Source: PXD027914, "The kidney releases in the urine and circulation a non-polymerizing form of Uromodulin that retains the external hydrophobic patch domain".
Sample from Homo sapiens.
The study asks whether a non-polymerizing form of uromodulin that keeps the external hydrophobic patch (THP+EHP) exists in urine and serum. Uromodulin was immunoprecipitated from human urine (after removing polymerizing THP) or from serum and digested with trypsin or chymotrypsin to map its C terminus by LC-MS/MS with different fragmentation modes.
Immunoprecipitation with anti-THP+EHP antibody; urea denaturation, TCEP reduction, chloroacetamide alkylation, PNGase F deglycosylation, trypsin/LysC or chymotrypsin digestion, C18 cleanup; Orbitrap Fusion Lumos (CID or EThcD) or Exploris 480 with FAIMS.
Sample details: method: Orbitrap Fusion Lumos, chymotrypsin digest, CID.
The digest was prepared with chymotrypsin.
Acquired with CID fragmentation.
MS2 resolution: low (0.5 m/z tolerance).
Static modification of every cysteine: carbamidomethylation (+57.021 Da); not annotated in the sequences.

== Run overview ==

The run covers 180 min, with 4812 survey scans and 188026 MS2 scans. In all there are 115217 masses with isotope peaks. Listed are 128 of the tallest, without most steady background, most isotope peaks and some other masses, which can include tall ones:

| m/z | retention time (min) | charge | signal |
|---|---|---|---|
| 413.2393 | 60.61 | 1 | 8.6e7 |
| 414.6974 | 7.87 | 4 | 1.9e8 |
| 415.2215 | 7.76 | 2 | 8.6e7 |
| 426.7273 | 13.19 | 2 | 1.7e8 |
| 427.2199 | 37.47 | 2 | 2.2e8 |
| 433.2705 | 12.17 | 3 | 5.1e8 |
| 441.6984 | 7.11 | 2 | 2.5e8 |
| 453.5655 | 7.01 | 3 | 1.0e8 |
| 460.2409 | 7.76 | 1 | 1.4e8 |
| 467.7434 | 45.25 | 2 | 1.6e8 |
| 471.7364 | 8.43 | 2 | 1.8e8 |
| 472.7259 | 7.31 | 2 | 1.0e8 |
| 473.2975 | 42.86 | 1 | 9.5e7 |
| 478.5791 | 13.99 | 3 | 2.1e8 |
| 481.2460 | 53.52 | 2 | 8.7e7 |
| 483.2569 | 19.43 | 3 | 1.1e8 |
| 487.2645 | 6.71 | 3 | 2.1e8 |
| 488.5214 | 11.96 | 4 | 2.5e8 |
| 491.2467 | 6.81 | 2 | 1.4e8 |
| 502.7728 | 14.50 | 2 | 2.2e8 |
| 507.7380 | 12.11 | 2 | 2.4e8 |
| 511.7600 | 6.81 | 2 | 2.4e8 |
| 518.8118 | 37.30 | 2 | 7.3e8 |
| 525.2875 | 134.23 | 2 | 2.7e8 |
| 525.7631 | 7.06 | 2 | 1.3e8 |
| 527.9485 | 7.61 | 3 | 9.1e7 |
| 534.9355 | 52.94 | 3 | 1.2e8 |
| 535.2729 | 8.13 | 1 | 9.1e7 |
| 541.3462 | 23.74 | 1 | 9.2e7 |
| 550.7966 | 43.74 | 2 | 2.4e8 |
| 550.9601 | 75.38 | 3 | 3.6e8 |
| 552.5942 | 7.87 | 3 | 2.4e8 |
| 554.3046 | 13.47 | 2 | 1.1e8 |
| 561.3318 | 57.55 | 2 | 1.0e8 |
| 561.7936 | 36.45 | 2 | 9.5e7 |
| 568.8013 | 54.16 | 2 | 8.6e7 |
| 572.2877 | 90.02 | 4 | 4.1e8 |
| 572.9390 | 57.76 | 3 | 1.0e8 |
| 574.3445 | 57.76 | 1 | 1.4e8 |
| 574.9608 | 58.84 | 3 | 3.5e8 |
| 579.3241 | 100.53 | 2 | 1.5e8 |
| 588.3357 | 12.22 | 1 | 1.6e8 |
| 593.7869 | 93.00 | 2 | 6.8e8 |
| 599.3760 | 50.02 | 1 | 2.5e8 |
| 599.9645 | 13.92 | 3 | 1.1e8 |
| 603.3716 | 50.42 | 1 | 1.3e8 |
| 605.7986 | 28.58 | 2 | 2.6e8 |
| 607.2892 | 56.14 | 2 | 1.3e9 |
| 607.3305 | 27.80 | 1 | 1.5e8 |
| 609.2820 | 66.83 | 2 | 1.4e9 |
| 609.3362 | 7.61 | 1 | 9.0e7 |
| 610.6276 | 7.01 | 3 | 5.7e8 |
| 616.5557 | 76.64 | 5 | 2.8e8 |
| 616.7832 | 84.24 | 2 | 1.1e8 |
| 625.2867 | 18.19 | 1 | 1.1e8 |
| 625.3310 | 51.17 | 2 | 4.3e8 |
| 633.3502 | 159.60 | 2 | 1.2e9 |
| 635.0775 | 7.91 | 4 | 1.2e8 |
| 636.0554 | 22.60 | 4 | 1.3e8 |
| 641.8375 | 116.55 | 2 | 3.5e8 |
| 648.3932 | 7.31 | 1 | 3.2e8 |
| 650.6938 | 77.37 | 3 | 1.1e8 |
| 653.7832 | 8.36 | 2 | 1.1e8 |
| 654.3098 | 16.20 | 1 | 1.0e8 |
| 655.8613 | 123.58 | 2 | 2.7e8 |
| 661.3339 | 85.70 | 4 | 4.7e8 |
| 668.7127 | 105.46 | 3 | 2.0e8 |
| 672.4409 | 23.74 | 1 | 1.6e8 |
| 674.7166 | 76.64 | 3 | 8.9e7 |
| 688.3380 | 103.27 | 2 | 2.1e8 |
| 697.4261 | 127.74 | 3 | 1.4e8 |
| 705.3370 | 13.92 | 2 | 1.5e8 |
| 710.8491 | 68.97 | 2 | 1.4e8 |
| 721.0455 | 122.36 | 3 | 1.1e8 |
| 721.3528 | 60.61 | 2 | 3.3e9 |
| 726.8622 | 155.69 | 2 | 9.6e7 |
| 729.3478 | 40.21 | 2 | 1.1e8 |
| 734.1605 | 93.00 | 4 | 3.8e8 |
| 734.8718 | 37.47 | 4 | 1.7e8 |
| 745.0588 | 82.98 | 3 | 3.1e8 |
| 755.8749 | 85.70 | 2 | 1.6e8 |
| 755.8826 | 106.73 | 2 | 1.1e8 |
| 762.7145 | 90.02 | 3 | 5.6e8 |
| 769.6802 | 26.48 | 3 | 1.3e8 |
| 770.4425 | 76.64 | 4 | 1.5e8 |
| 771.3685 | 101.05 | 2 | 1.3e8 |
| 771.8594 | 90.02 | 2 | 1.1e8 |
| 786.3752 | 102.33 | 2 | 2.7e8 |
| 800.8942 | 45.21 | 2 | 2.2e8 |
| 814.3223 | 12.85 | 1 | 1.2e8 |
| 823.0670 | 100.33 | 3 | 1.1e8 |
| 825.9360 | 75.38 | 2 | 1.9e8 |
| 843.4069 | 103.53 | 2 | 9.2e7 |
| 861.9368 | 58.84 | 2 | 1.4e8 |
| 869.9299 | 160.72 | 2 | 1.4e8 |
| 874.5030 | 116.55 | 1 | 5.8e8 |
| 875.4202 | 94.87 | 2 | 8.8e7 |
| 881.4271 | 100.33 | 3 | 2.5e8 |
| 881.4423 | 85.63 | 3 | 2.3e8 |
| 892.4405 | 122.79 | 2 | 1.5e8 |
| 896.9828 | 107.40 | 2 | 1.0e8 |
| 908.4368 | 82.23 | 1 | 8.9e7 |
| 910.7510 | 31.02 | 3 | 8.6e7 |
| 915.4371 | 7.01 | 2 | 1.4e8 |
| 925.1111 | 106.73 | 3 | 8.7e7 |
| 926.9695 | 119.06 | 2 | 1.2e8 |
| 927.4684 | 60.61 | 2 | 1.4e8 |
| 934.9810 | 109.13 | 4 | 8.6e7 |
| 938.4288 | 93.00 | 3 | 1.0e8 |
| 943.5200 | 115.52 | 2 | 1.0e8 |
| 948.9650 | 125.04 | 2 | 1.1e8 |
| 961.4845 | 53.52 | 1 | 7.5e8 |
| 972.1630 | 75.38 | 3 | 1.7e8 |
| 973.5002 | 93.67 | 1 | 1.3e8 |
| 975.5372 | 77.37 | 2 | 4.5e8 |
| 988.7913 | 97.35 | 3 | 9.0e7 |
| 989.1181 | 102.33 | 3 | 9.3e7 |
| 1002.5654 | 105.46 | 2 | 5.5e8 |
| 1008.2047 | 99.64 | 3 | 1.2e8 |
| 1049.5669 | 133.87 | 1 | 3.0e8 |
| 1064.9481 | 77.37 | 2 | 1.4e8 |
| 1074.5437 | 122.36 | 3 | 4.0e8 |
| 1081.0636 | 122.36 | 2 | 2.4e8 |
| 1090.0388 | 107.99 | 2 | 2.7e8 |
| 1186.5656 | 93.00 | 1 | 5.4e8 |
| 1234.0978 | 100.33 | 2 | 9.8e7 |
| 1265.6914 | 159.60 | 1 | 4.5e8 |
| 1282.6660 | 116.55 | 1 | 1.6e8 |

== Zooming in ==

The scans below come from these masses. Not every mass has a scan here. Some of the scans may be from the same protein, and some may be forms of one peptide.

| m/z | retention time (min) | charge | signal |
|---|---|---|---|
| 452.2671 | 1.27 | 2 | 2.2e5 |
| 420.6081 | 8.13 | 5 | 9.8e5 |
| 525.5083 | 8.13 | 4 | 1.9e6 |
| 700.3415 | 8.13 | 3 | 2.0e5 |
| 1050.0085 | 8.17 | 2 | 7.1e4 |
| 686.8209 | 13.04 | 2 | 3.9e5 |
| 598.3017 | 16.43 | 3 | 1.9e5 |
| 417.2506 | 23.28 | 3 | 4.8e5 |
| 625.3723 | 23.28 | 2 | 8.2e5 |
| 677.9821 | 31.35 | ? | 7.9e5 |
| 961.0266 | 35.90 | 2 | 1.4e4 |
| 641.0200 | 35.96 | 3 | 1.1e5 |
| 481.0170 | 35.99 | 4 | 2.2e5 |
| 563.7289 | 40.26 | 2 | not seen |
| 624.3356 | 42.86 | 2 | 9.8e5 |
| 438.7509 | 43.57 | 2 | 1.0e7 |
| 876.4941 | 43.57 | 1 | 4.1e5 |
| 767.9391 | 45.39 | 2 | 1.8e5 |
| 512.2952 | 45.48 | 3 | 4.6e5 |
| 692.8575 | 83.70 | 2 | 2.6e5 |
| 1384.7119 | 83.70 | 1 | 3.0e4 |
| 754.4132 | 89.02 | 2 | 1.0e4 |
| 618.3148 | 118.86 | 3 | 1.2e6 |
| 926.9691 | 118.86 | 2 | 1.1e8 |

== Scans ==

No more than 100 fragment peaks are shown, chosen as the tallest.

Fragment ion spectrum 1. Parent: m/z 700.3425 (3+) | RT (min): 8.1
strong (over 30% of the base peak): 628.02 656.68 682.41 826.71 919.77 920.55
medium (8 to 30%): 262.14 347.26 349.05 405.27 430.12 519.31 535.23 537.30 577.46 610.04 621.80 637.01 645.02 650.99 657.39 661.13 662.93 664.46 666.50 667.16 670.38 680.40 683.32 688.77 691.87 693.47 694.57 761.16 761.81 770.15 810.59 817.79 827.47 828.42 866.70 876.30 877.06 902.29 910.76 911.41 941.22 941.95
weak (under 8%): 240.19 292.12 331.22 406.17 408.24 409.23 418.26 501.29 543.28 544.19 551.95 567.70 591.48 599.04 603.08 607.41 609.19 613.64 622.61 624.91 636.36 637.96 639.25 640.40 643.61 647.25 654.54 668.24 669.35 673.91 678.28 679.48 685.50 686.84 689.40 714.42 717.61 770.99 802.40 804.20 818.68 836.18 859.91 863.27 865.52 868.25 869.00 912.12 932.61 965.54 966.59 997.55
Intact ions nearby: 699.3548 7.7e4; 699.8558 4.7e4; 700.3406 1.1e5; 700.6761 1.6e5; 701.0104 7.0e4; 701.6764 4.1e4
Candidate: TCSVLHEGLHNHHTEKSL
Est. probability: 0.99
Assignments: b2 = 262.14; y3 = 347.26; b3 = 349.05; b4-H2O = 430.12; y5 = 577.46; b16+++ or y11-H2O++ = 628.02; y11++ = 637.01; b17+++ = 656.68; b6-H2O = 680.40; b12++ = 693.47; prec-H2O+++ = 694.57; y6 = 714.42; b13++ = 761.81; y13++ = 770.15; y14++ = 826.71; y15++ = 876.30; b15++ = 877.06; y16++ = 919.77; b16++ = 941.22; y8 = 965.54; b9 = 997.55

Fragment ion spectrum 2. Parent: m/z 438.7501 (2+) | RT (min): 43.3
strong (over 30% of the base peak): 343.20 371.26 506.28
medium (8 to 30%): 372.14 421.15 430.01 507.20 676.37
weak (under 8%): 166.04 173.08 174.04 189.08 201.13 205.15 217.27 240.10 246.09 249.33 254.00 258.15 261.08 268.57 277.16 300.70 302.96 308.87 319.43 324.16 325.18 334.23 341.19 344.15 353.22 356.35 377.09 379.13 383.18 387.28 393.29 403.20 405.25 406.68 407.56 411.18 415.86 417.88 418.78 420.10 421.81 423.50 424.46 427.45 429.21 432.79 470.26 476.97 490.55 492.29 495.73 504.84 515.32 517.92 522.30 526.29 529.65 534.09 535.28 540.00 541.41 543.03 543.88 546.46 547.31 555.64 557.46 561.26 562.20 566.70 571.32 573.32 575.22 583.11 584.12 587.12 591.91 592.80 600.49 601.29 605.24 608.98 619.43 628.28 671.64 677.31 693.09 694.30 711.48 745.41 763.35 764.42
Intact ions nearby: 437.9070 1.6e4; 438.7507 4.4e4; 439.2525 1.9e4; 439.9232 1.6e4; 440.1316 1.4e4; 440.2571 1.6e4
Candidate: ISGIPSRF
Est. probability: 0.99
Assignments: y1 = 166.04; b2 = 201.13; b3-H2O = 240.10; b3 = 258.15; a4 = 343.20; b4 = 371.26; b4 isotope = 372.14; prec-H2O++ = 430.01; y4 = 506.28; y4 isotope = 507.20; y6 = 676.37; y6 isotope = 677.31; b7-NH3 = 694.30; b7 = 711.48; y7 = 763.35; y7 isotope = 764.42

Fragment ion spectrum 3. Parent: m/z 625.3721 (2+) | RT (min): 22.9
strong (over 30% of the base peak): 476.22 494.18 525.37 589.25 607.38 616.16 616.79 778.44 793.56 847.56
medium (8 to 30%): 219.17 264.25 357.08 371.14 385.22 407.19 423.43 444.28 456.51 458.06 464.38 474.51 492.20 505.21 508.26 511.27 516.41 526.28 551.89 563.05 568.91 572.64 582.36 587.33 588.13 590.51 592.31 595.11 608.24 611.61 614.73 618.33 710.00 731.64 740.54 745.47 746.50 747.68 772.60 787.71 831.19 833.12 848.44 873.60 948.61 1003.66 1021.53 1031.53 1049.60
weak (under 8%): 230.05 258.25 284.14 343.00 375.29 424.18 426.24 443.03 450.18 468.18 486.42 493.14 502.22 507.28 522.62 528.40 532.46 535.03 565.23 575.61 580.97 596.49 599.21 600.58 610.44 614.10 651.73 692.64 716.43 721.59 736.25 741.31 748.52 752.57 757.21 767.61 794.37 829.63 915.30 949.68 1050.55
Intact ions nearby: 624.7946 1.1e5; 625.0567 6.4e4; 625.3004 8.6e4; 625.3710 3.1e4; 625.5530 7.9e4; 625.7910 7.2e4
Candidate: SITTTKIKGTSL
Est. probability: 0.99
From: Alpha-2-macroglobulin (A2M, Q7SIH1, Bos taurus), a common contaminant
Assignments: y2 = 219.17; b3-H2O = 284.14; a4 = 375.29; b4-H2O = 385.22; y5 = 505.21; b10++ or y10-H2O++ = 516.41; y10++ = 525.37; prec-H2O++ = 616.79; y6 = 618.33; b7 = 745.47; y7 = 746.50; y7 isotope = 747.68; y8 = 847.56; y8 isotope = 848.44; b8 = 873.60; y9 = 948.61; y9 isotope = 949.68; a10 = 1003.66; b10 = 1031.53; y10 = 1049.60; y10 isotope = 1050.55

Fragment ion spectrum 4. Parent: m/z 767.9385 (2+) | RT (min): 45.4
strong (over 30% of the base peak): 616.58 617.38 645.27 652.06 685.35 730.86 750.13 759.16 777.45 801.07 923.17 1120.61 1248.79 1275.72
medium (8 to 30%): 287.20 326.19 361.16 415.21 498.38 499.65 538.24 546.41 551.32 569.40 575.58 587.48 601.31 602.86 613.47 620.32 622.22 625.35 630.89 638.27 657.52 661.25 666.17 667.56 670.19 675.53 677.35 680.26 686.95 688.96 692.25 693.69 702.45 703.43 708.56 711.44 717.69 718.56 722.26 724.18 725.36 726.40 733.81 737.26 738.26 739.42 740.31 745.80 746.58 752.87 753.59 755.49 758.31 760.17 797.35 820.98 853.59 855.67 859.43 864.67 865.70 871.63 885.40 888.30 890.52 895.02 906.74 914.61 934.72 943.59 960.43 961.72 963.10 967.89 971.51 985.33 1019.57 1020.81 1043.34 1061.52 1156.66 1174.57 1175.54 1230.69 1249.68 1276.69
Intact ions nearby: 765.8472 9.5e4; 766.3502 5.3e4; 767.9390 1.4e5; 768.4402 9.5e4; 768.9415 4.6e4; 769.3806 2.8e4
Candidate: TGKGATEITTTITKL
Est. probability: 0.99
From: Alpha-2-macroglobulin (A2M, Q7SIH1, Bos taurus), a common contaminant
Assignments: b3 = 287.20; b4-H2O = 326.19; y3 = 361.16; b5 = 415.21; b7 = 645.27; b8-H2O = 740.31; b8 = 758.31; prec-H2O++ = 759.16; y7 = 777.45; b9 = 859.43; y8 = 890.52; b10 = 960.43; y9 = 1019.57; b11 = 1061.52; y10 = 1120.61; b12 = 1174.57; b12 isotope = 1175.54; y12-H2O = 1230.69; y12 = 1248.79; y12 isotope = 1249.68; b13 = 1275.72; b13 isotope = 1276.69

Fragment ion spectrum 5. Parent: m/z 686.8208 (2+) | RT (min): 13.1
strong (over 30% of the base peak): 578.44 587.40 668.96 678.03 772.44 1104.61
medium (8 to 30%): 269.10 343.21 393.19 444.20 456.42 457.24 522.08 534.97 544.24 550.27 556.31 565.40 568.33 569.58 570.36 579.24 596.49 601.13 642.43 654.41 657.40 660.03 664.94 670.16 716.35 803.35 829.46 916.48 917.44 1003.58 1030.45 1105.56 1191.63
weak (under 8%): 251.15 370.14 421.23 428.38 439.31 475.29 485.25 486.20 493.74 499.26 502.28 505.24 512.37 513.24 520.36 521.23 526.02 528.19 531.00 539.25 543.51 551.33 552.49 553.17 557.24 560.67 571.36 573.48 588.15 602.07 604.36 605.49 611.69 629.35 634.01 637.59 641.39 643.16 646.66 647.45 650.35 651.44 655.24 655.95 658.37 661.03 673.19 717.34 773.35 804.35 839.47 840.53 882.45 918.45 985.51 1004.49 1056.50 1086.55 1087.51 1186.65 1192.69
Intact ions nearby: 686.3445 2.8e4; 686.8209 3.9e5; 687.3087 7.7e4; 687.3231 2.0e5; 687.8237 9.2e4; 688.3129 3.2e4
Candidate: VSRINSDGSSTSY
Est. probability: 0.99
From: Immunoglobulin heavy variable 3-74 (IGHV3-74, A0A0B4J1X5)
Assignments: y2-H2O = 251.15; y2 = 269.10; b3 = 343.21; y3 = 370.14; a4 = 428.38; b4 = 456.42; y4 = 457.24; y5 = 544.24; b5 = 570.36; b5 isotope = 571.36; b12-H2O++ = 587.40; b12++ = 596.49; y6 = 601.13; y6 isotope = 602.07; b6 = 657.40; b6 isotope = 658.37; prec-H2O++ = 678.03; y7 = 716.35; y7 isotope = 717.34; b7 = 772.44; b7 isotope = 773.35; y8 = 803.35; y8 isotope = 804.35; b8 = 829.46; b9 = 916.48; b10-H2O = 985.51; b10 = 1003.58; b10 isotope = 1004.49; y10 = 1030.45; b11-H2O = 1086.55; b11 = 1104.61; b11 isotope = 1105.56; y11 = 1186.65; b12 = 1191.63; b12 isotope = 1192.69

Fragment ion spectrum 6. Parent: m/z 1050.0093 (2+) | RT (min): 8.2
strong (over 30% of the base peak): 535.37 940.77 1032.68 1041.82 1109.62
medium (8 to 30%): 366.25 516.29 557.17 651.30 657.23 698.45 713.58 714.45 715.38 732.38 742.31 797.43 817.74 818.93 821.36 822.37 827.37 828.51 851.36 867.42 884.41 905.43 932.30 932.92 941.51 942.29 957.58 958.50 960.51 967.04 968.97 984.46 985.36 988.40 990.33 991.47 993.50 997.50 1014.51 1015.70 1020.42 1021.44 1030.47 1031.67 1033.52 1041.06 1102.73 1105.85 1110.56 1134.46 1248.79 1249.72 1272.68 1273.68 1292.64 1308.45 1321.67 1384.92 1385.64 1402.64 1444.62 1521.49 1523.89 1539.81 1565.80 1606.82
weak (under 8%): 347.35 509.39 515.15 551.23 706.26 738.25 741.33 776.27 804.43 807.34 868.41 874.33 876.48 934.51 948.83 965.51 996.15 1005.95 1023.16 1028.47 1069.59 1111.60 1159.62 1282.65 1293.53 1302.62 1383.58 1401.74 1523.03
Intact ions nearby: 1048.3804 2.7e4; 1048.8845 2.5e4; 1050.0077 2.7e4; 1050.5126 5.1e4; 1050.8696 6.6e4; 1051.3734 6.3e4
The same neutral mass as scan 1, at another charge and at about the same time. The peaks in common include scan 1's b9, b16++, y3 and y8.
Candidate: TCSVLHEGLHNHHTEKSL
Est. probability: 0.99
Assignments: y3 = 347.35; b6 = 698.45; b7 = 827.37; y7 = 851.36; b8 = 884.41; b16++ = 940.77; y8 = 965.51; b9 = 997.50; prec-H2O++ = 1041.06; prec-NH3++ = 1041.82; y9 = 1102.73; b10 = 1134.46; y11 = 1272.68; y11 isotope = 1273.68; y12-H2O = 1383.58; b12 = 1385.64; y12 = 1401.74; b14-NH3 = 1606.82

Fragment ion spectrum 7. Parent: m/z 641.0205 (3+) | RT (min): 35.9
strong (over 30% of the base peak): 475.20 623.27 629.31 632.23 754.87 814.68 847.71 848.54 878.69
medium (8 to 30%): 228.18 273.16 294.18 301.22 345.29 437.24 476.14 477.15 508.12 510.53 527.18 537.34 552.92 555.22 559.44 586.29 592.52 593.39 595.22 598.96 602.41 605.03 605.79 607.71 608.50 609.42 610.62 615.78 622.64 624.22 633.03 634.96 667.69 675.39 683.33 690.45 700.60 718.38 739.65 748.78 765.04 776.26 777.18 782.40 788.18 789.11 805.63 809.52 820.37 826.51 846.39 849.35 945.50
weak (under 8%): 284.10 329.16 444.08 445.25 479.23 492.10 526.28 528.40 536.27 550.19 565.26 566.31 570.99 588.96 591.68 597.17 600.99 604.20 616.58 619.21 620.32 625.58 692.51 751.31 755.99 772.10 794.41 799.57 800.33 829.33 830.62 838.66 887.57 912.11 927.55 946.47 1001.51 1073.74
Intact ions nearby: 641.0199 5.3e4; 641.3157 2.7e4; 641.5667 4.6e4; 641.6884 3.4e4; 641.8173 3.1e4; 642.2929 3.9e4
Candidate: VQTDKPIYKPEQTVKF
Est. probability: 0.99
From: Alpha-2-macroglobulin (A2M, Q7SIH1, Bos taurus), a common contaminant
Assignments: b2 = 228.18; y2 = 294.18; a3 = 301.22; b3 = 329.16; b9++ = 537.34; b15+++ or b10++ = 586.29; y11++ = 675.39; y12++ = 739.65; b13++ = 765.04; b7 = 782.40; b14-H2O++ = 805.63; b14++ = 814.68; y14++ = 847.71; b15++ = 878.69; b8-H2O = 927.55; b8 = 945.50; b8 isotope = 946.47; b9 = 1073.74

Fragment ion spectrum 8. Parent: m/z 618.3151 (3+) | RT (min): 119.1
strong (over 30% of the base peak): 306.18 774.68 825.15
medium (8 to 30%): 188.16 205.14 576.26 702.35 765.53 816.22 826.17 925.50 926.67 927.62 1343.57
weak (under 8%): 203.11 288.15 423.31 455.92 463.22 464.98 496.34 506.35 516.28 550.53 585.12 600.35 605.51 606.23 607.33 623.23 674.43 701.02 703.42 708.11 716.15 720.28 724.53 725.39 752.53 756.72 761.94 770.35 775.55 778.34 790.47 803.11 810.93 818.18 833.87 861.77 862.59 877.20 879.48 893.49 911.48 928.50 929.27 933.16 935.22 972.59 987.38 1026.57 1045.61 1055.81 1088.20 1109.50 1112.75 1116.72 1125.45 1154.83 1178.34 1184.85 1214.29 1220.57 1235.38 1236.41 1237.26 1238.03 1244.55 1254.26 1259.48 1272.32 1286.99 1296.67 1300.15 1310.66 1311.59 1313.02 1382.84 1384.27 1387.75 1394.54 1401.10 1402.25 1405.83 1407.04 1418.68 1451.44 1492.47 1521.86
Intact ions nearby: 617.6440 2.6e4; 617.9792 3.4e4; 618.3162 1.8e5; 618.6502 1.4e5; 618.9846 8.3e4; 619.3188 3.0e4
Candidate: GCLVKGYFPEPVTVTW
Est. probability: 0.99
Assignments: y1 = 205.14; y2-H2O = 288.15; y2 = 306.18; b8++ = 463.22; y4 = 506.35; b10++ = 576.26; y5 = 605.51; b12++ = 674.43; y6 = 702.35; y13++ = 761.94; b14-H2O++ = 765.53; b14++ = 774.68; b7 = 778.34; b15-H2O++ = 816.22; b15++ = 825.15; b8 = 925.50; b8 isotope = 926.67

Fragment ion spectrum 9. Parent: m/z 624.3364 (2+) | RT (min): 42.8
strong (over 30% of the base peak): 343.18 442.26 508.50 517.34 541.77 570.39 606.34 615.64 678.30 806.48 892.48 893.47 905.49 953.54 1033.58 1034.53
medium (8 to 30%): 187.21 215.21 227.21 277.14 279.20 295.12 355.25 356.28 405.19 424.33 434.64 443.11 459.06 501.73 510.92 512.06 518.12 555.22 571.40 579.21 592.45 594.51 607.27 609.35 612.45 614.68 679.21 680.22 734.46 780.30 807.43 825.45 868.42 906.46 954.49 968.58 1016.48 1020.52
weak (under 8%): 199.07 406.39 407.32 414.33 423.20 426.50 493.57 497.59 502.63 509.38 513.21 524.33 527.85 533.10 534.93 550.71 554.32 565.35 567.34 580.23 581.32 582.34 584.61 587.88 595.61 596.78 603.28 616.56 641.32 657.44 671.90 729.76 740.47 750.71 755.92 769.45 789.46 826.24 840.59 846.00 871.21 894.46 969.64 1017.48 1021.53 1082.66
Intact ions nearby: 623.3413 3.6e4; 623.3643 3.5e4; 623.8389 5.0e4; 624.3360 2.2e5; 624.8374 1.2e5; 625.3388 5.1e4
Candidate: TIQVKGPTQEF
Est. probability: 0.99
From: Alpha-2-macroglobulin (A2M, Q7SIH1, Bos taurus), a common contaminant
Assignments: a2 = 187.21; b2 = 215.21; y2-H2O = 277.14; y2 = 295.12; b3 = 343.18; y3-H2O = 405.19; a4 = 414.33; y3 = 423.20; b4-H2O = 424.33; b4 = 442.26; b4 isotope = 443.11; y9++ = 517.34; y4 = 524.33; b10++ = 541.77; b5 = 570.39; b5 isotope = 571.40; y5-H2O = 603.28; b6-H2O = 609.35; prec-H2O++ = 615.64; y6 = 678.30; y6 isotope = 679.21; y7-NH3 = 789.46; y7 = 806.48; y7 isotope = 807.43; b8 = 825.45; y8 = 905.49; y8 isotope = 906.46; b9 = 953.54; b9 isotope = 954.49; y9-NH3 = 1016.48; y9-NH3 isotope = 1017.48; y9 = 1033.58; y9 isotope = 1034.53; b10 = 1082.66

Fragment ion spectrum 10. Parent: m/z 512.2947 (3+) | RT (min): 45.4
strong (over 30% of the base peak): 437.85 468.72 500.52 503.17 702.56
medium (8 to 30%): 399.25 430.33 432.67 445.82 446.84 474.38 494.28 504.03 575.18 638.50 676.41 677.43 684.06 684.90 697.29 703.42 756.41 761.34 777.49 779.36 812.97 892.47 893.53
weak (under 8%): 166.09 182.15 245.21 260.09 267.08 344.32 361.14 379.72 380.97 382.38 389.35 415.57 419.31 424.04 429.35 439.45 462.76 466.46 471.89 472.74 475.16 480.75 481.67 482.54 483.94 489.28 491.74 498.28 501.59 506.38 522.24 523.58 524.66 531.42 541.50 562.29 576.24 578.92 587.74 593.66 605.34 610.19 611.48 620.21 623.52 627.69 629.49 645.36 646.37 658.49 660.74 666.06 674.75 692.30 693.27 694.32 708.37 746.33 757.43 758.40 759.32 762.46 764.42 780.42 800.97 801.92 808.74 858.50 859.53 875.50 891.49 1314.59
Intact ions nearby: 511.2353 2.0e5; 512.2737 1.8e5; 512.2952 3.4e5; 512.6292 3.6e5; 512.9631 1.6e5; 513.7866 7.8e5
Same neutral mass as scan 4, at another charge and at about the same time. The peaks in common include that scan's b7, b8, b9, y3 and y7.
Candidate: TGKGATEITTTITKL
Est. probability: 0.99
From: Alpha-2-macroglobulin (A2M, Q7SIH1, Bos taurus), a common contaminant
Assignments: y2 = 260.09; y3 = 361.14; y7++ = 389.35; b9++ = 430.33; y8++ = 445.82; b14+++ = 468.72; y4 = 474.38; b6-H2O = 498.28; b11++ = 531.42; y5 = 575.18; y5 isotope = 576.24; b13++ = 638.50; b7 = 645.36; y6 = 676.41; b14++ = 702.56; b8 = 758.40; b8 isotope = 759.32; y7 = 777.49; b9 = 859.53

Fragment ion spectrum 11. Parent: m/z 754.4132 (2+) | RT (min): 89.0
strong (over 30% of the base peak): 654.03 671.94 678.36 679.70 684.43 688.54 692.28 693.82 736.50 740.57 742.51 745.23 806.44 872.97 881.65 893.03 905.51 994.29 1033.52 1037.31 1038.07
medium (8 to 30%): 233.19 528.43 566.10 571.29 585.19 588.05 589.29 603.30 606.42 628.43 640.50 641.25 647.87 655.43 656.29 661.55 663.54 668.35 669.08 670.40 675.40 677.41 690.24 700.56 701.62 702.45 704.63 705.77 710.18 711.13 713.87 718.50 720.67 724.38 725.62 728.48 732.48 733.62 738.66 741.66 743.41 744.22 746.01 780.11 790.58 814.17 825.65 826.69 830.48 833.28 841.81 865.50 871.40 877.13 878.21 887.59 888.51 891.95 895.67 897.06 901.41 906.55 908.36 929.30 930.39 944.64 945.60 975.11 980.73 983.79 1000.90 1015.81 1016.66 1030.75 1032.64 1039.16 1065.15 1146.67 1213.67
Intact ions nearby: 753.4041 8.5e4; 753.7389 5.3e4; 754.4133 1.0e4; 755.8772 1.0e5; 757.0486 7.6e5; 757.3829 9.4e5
Compared with scan 9, the neutral mass is about 260.15 Da heavier. Recurring here: scan 9's y6, y7, y8 and y9. Shifted by that mass: that scan's b3 to 603.30 (b5 here), b4 to 702.45 (b6 here), b5 to 830.48 (b7 here), b9 to 1213.67 (b11 here).
Candidate: FLTIQVKGPTQEF
Est. probability: 0.99
From: Alpha-2-macroglobulin (A2M, Q7SIH1, Bos taurus), a common contaminant
Assignments: a2 = 233.19; b5 = 603.30; b12++ or y12-H2O++ = 671.94; y6 = 678.36; b6-H2O = 684.43; b6 = 702.45; prec-H2O++ = 745.23; y7 = 806.44; b7 = 830.48; b8 = 887.59; b8 isotope = 888.51; y8 = 905.51; y8 isotope = 906.55; y9 = 1033.52; y10 = 1146.67; b11 = 1213.67

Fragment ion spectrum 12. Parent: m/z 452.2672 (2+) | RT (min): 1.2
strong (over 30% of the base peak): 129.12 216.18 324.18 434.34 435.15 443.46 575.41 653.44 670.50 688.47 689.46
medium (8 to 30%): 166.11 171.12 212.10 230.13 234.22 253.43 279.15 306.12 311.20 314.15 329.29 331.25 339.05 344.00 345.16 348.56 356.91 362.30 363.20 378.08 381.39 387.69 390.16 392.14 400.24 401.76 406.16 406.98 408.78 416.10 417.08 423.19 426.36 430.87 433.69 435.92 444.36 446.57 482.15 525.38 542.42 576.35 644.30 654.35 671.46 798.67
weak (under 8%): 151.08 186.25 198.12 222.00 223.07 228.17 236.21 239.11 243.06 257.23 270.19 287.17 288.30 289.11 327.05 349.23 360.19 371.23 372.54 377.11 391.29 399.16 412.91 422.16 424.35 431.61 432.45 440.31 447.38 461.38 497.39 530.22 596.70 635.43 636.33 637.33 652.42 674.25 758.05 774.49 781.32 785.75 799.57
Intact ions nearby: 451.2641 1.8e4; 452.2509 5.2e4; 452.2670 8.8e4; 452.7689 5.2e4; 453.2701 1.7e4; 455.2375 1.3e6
Candidate: SKLNVQKS
Est. probability: 0.99
Assignments: b2-H2O = 198.12; b2 = 216.18; y2 = 234.22; b3-H2O = 311.20; b3 = 329.29; y3 = 362.30; b4-NH3 = 426.36; prec-H2O++ = 443.46; y4 = 461.38; b5-NH3 = 525.38; b5 = 542.42; y5 = 575.41; y5 isotope = 576.35; b6-H2O = 652.42; b6-NH3 = 653.44; b6-NH3 isotope = 654.35; b6 = 670.50; y6 = 688.47; y6 isotope = 689.46

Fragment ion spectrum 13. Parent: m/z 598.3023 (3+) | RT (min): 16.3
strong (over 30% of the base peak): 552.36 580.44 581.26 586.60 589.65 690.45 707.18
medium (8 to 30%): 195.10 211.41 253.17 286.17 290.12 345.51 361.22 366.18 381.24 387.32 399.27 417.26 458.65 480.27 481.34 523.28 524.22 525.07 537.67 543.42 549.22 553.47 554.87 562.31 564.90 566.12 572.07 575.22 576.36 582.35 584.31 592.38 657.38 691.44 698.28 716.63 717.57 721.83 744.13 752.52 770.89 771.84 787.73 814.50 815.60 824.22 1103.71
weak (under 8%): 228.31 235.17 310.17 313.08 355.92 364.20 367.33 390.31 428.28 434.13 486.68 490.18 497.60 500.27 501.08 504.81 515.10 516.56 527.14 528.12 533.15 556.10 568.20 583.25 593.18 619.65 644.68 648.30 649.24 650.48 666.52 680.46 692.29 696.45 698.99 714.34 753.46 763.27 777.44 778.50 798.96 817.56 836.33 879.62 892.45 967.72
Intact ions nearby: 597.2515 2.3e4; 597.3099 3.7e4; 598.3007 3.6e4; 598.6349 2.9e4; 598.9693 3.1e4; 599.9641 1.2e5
Candidate: CEATHKTSTSPIVKSF
Est. probability: 0.99
Assignments: y2-H2O = 235.17; y2 = 253.17; b2 = 290.12; b3 = 361.22; y3 = 381.24; b8++ = 458.65; y4 = 480.27; y4 isotope = 481.34; b10-H2O++ or b15+++ = 543.42; b10++ = 552.36; y5-NH3 = 576.36; b12++ or y12-H2O++ = 657.38; y12++ = 666.52; y6 = 690.45; y6 isotope = 691.44; b13++ = 707.18; y14++ = 752.52; b14++ = 770.89; y7 = 777.44; b15++ = 814.50

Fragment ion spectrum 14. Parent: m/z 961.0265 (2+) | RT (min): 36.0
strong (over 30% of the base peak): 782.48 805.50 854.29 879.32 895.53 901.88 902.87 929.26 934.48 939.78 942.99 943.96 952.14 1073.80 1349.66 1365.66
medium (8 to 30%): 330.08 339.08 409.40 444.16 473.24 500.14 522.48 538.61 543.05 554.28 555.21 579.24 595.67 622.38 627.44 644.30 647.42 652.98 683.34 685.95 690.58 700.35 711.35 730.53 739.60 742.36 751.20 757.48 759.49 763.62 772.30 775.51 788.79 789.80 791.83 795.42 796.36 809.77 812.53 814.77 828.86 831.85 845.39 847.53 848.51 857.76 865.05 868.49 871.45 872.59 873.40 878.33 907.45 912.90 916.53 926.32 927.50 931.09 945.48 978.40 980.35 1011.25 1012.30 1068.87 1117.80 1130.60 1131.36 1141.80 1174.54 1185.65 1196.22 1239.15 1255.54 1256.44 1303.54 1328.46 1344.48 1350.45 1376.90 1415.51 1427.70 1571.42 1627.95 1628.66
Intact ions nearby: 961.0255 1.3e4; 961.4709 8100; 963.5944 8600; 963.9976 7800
The same neutral mass as scan 7, at another charge and at about the same time. Shared peaks include that scan's b7, b8, b9, y12++ and y14++.
Candidate: VQTDKPIYKPEQTVKF
Est. probability: 0.99
From: Alpha-2-macroglobulin (A2M, Q7SIH1, Bos taurus), a common contaminant
Assignments: b4 = 444.16; b5-H2O = 554.28; y5 = 622.38; y12++ = 739.60; b7 = 782.48; y14++ = 847.53; y7 = 848.51; b8 = 945.48; prec-H2O++ = 952.14; b9 = 1073.80; y11 = 1349.66; b12 = 1427.70; b14 = 1627.95

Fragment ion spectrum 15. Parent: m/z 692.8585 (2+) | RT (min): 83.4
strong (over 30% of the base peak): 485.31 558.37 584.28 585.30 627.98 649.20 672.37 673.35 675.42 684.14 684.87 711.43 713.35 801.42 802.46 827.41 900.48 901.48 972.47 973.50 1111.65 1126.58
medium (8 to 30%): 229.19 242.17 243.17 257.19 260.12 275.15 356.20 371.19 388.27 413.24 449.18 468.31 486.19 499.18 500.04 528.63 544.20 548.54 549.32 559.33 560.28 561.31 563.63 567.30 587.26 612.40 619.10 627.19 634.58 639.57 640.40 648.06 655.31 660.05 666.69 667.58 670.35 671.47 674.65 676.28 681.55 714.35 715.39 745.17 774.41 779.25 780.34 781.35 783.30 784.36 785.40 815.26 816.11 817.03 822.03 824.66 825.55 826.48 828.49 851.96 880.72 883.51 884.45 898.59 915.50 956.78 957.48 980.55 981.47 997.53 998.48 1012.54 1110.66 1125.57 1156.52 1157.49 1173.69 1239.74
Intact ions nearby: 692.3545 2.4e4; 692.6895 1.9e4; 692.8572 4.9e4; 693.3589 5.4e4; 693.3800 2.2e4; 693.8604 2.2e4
Candidate: QNLEVENGLQQL
Est. probability: 0.98
From: Alpha-2-macroglobulin (A2M, Q7SIH1, Bos taurus), a common contaminant
Assignments: y2-H2O = 242.17; y2 = 260.12; b3 = 356.20; y3-NH3 = 371.19; y3 = 388.27; b4-NH3 = 468.31; b4 = 485.31; b4 isotope = 486.19; y5 = 558.37; y5 isotope = 559.33; b5-NH3 = 567.30; b5 = 584.28; b5 isotope = 585.30; y6-NH3 = 655.31; y6 = 672.37; y6 isotope = 673.35; prec-H2O++ = 684.14; b6 = 713.35; b6 isotope = 714.35; y7-NH3 = 784.36; y7 = 801.42; b7 = 827.41; b7 isotope = 828.49; y8-NH3 = 883.51; y8 = 900.48; b9 = 997.53; b9 isotope = 998.48; y9-NH3 = 1012.54; b10 = 1125.57

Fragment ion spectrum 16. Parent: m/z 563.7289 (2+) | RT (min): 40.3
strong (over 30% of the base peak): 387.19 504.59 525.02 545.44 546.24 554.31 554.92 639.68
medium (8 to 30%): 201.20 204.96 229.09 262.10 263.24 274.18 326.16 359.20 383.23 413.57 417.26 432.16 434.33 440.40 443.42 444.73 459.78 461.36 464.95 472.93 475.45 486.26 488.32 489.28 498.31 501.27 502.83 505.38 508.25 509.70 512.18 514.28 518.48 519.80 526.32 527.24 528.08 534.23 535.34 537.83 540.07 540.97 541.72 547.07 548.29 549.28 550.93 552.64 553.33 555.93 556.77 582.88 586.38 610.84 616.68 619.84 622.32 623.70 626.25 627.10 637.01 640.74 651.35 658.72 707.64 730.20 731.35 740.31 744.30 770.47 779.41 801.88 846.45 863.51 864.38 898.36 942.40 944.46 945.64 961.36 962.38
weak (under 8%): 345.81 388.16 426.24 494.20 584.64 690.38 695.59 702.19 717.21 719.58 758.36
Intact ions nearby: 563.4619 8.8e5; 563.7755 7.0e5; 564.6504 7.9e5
Candidate: SGELNNEGCF
Est. probability: 0.99
From: Alpha-2-macroglobulin (A2M, Q7SIH1, Bos taurus), a common contaminant
Assignments: b3 = 274.18; y2 = 326.16; a4 = 359.20; y3 = 383.23; b4 = 387.19; b4 isotope = 388.16; y4-H2O = 494.20; b5 = 501.27; y4 = 512.18; prec-H2O++ = 554.92; y5 = 626.25; y5 isotope = 627.10; y6 = 740.31; b7 = 744.30; b9 = 961.36; b9 isotope = 962.38

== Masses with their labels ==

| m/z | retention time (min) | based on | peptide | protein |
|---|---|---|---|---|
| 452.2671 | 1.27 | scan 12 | SKLNVQKS | - |
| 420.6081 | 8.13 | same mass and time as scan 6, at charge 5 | TCSVLHEGLHNHHTEKSL | - |
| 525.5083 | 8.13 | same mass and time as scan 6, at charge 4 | TCSVLHEGLHNHHTEKSL | - |
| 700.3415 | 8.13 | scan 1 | TCSVLHEGLHNHHTEKSL | - |
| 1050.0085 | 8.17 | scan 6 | TCSVLHEGLHNHHTEKSL | - |
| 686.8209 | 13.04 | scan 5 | VSRINSDGSSTSY | IGHV3-74 |
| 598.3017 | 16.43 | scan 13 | CEATHKTSTSPIVKSF | - |
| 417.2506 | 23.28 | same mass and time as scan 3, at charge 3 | SITTTKIKGTSL | A2M of Bos taurus, a contaminant |
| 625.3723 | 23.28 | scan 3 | SITTTKIKGTSL | A2M of Bos taurus, a contaminant |
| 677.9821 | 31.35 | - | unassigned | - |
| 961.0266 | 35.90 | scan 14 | VQTDKPIYKPEQTVKF | A2M of Bos taurus, a contaminant |
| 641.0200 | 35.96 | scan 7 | VQTDKPIYKPEQTVKF | A2M of Bos taurus, a contaminant |
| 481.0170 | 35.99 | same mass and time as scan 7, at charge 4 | VQTDKPIYKPEQTVKF | A2M of Bos taurus, a contaminant |
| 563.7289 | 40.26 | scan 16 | SGELNNEGCF | A2M of Bos taurus, a contaminant |
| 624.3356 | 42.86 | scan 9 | TIQVKGPTQEF | A2M of Bos taurus, a contaminant |
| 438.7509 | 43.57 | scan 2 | ISGIPSRF | - |
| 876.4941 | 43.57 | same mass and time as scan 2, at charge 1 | ISGIPSRF | - |
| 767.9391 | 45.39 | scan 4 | TGKGATEITTTITKL | A2M of Bos taurus, a contaminant |
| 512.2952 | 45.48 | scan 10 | TGKGATEITTTITKL | A2M of Bos taurus, a contaminant |
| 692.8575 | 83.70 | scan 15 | QNLEVENGLQQL | A2M of Bos taurus, a contaminant |
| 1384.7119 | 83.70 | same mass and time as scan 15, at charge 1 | QNLEVENGLQQL | A2M of Bos taurus, a contaminant |
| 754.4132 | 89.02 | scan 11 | FLTIQVKGPTQEF | A2M of Bos taurus, a contaminant |
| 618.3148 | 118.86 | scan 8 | GCLVKGYFPEPVTVTW | - |
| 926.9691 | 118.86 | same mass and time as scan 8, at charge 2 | GCLVKGYFPEPVTVTW | - |

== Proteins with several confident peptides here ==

- Scans 3, 4, 7, 9, 10, 11, 14, 15 and 16: 7 peptides of Alpha-2-macroglobulin (A2M, Q7SIH1, Bos taurus), a common contaminant. These scans cover residues 102-114, 131-146, 179-190, 291-300, 336-350 and 408-419 of its 1510 residues.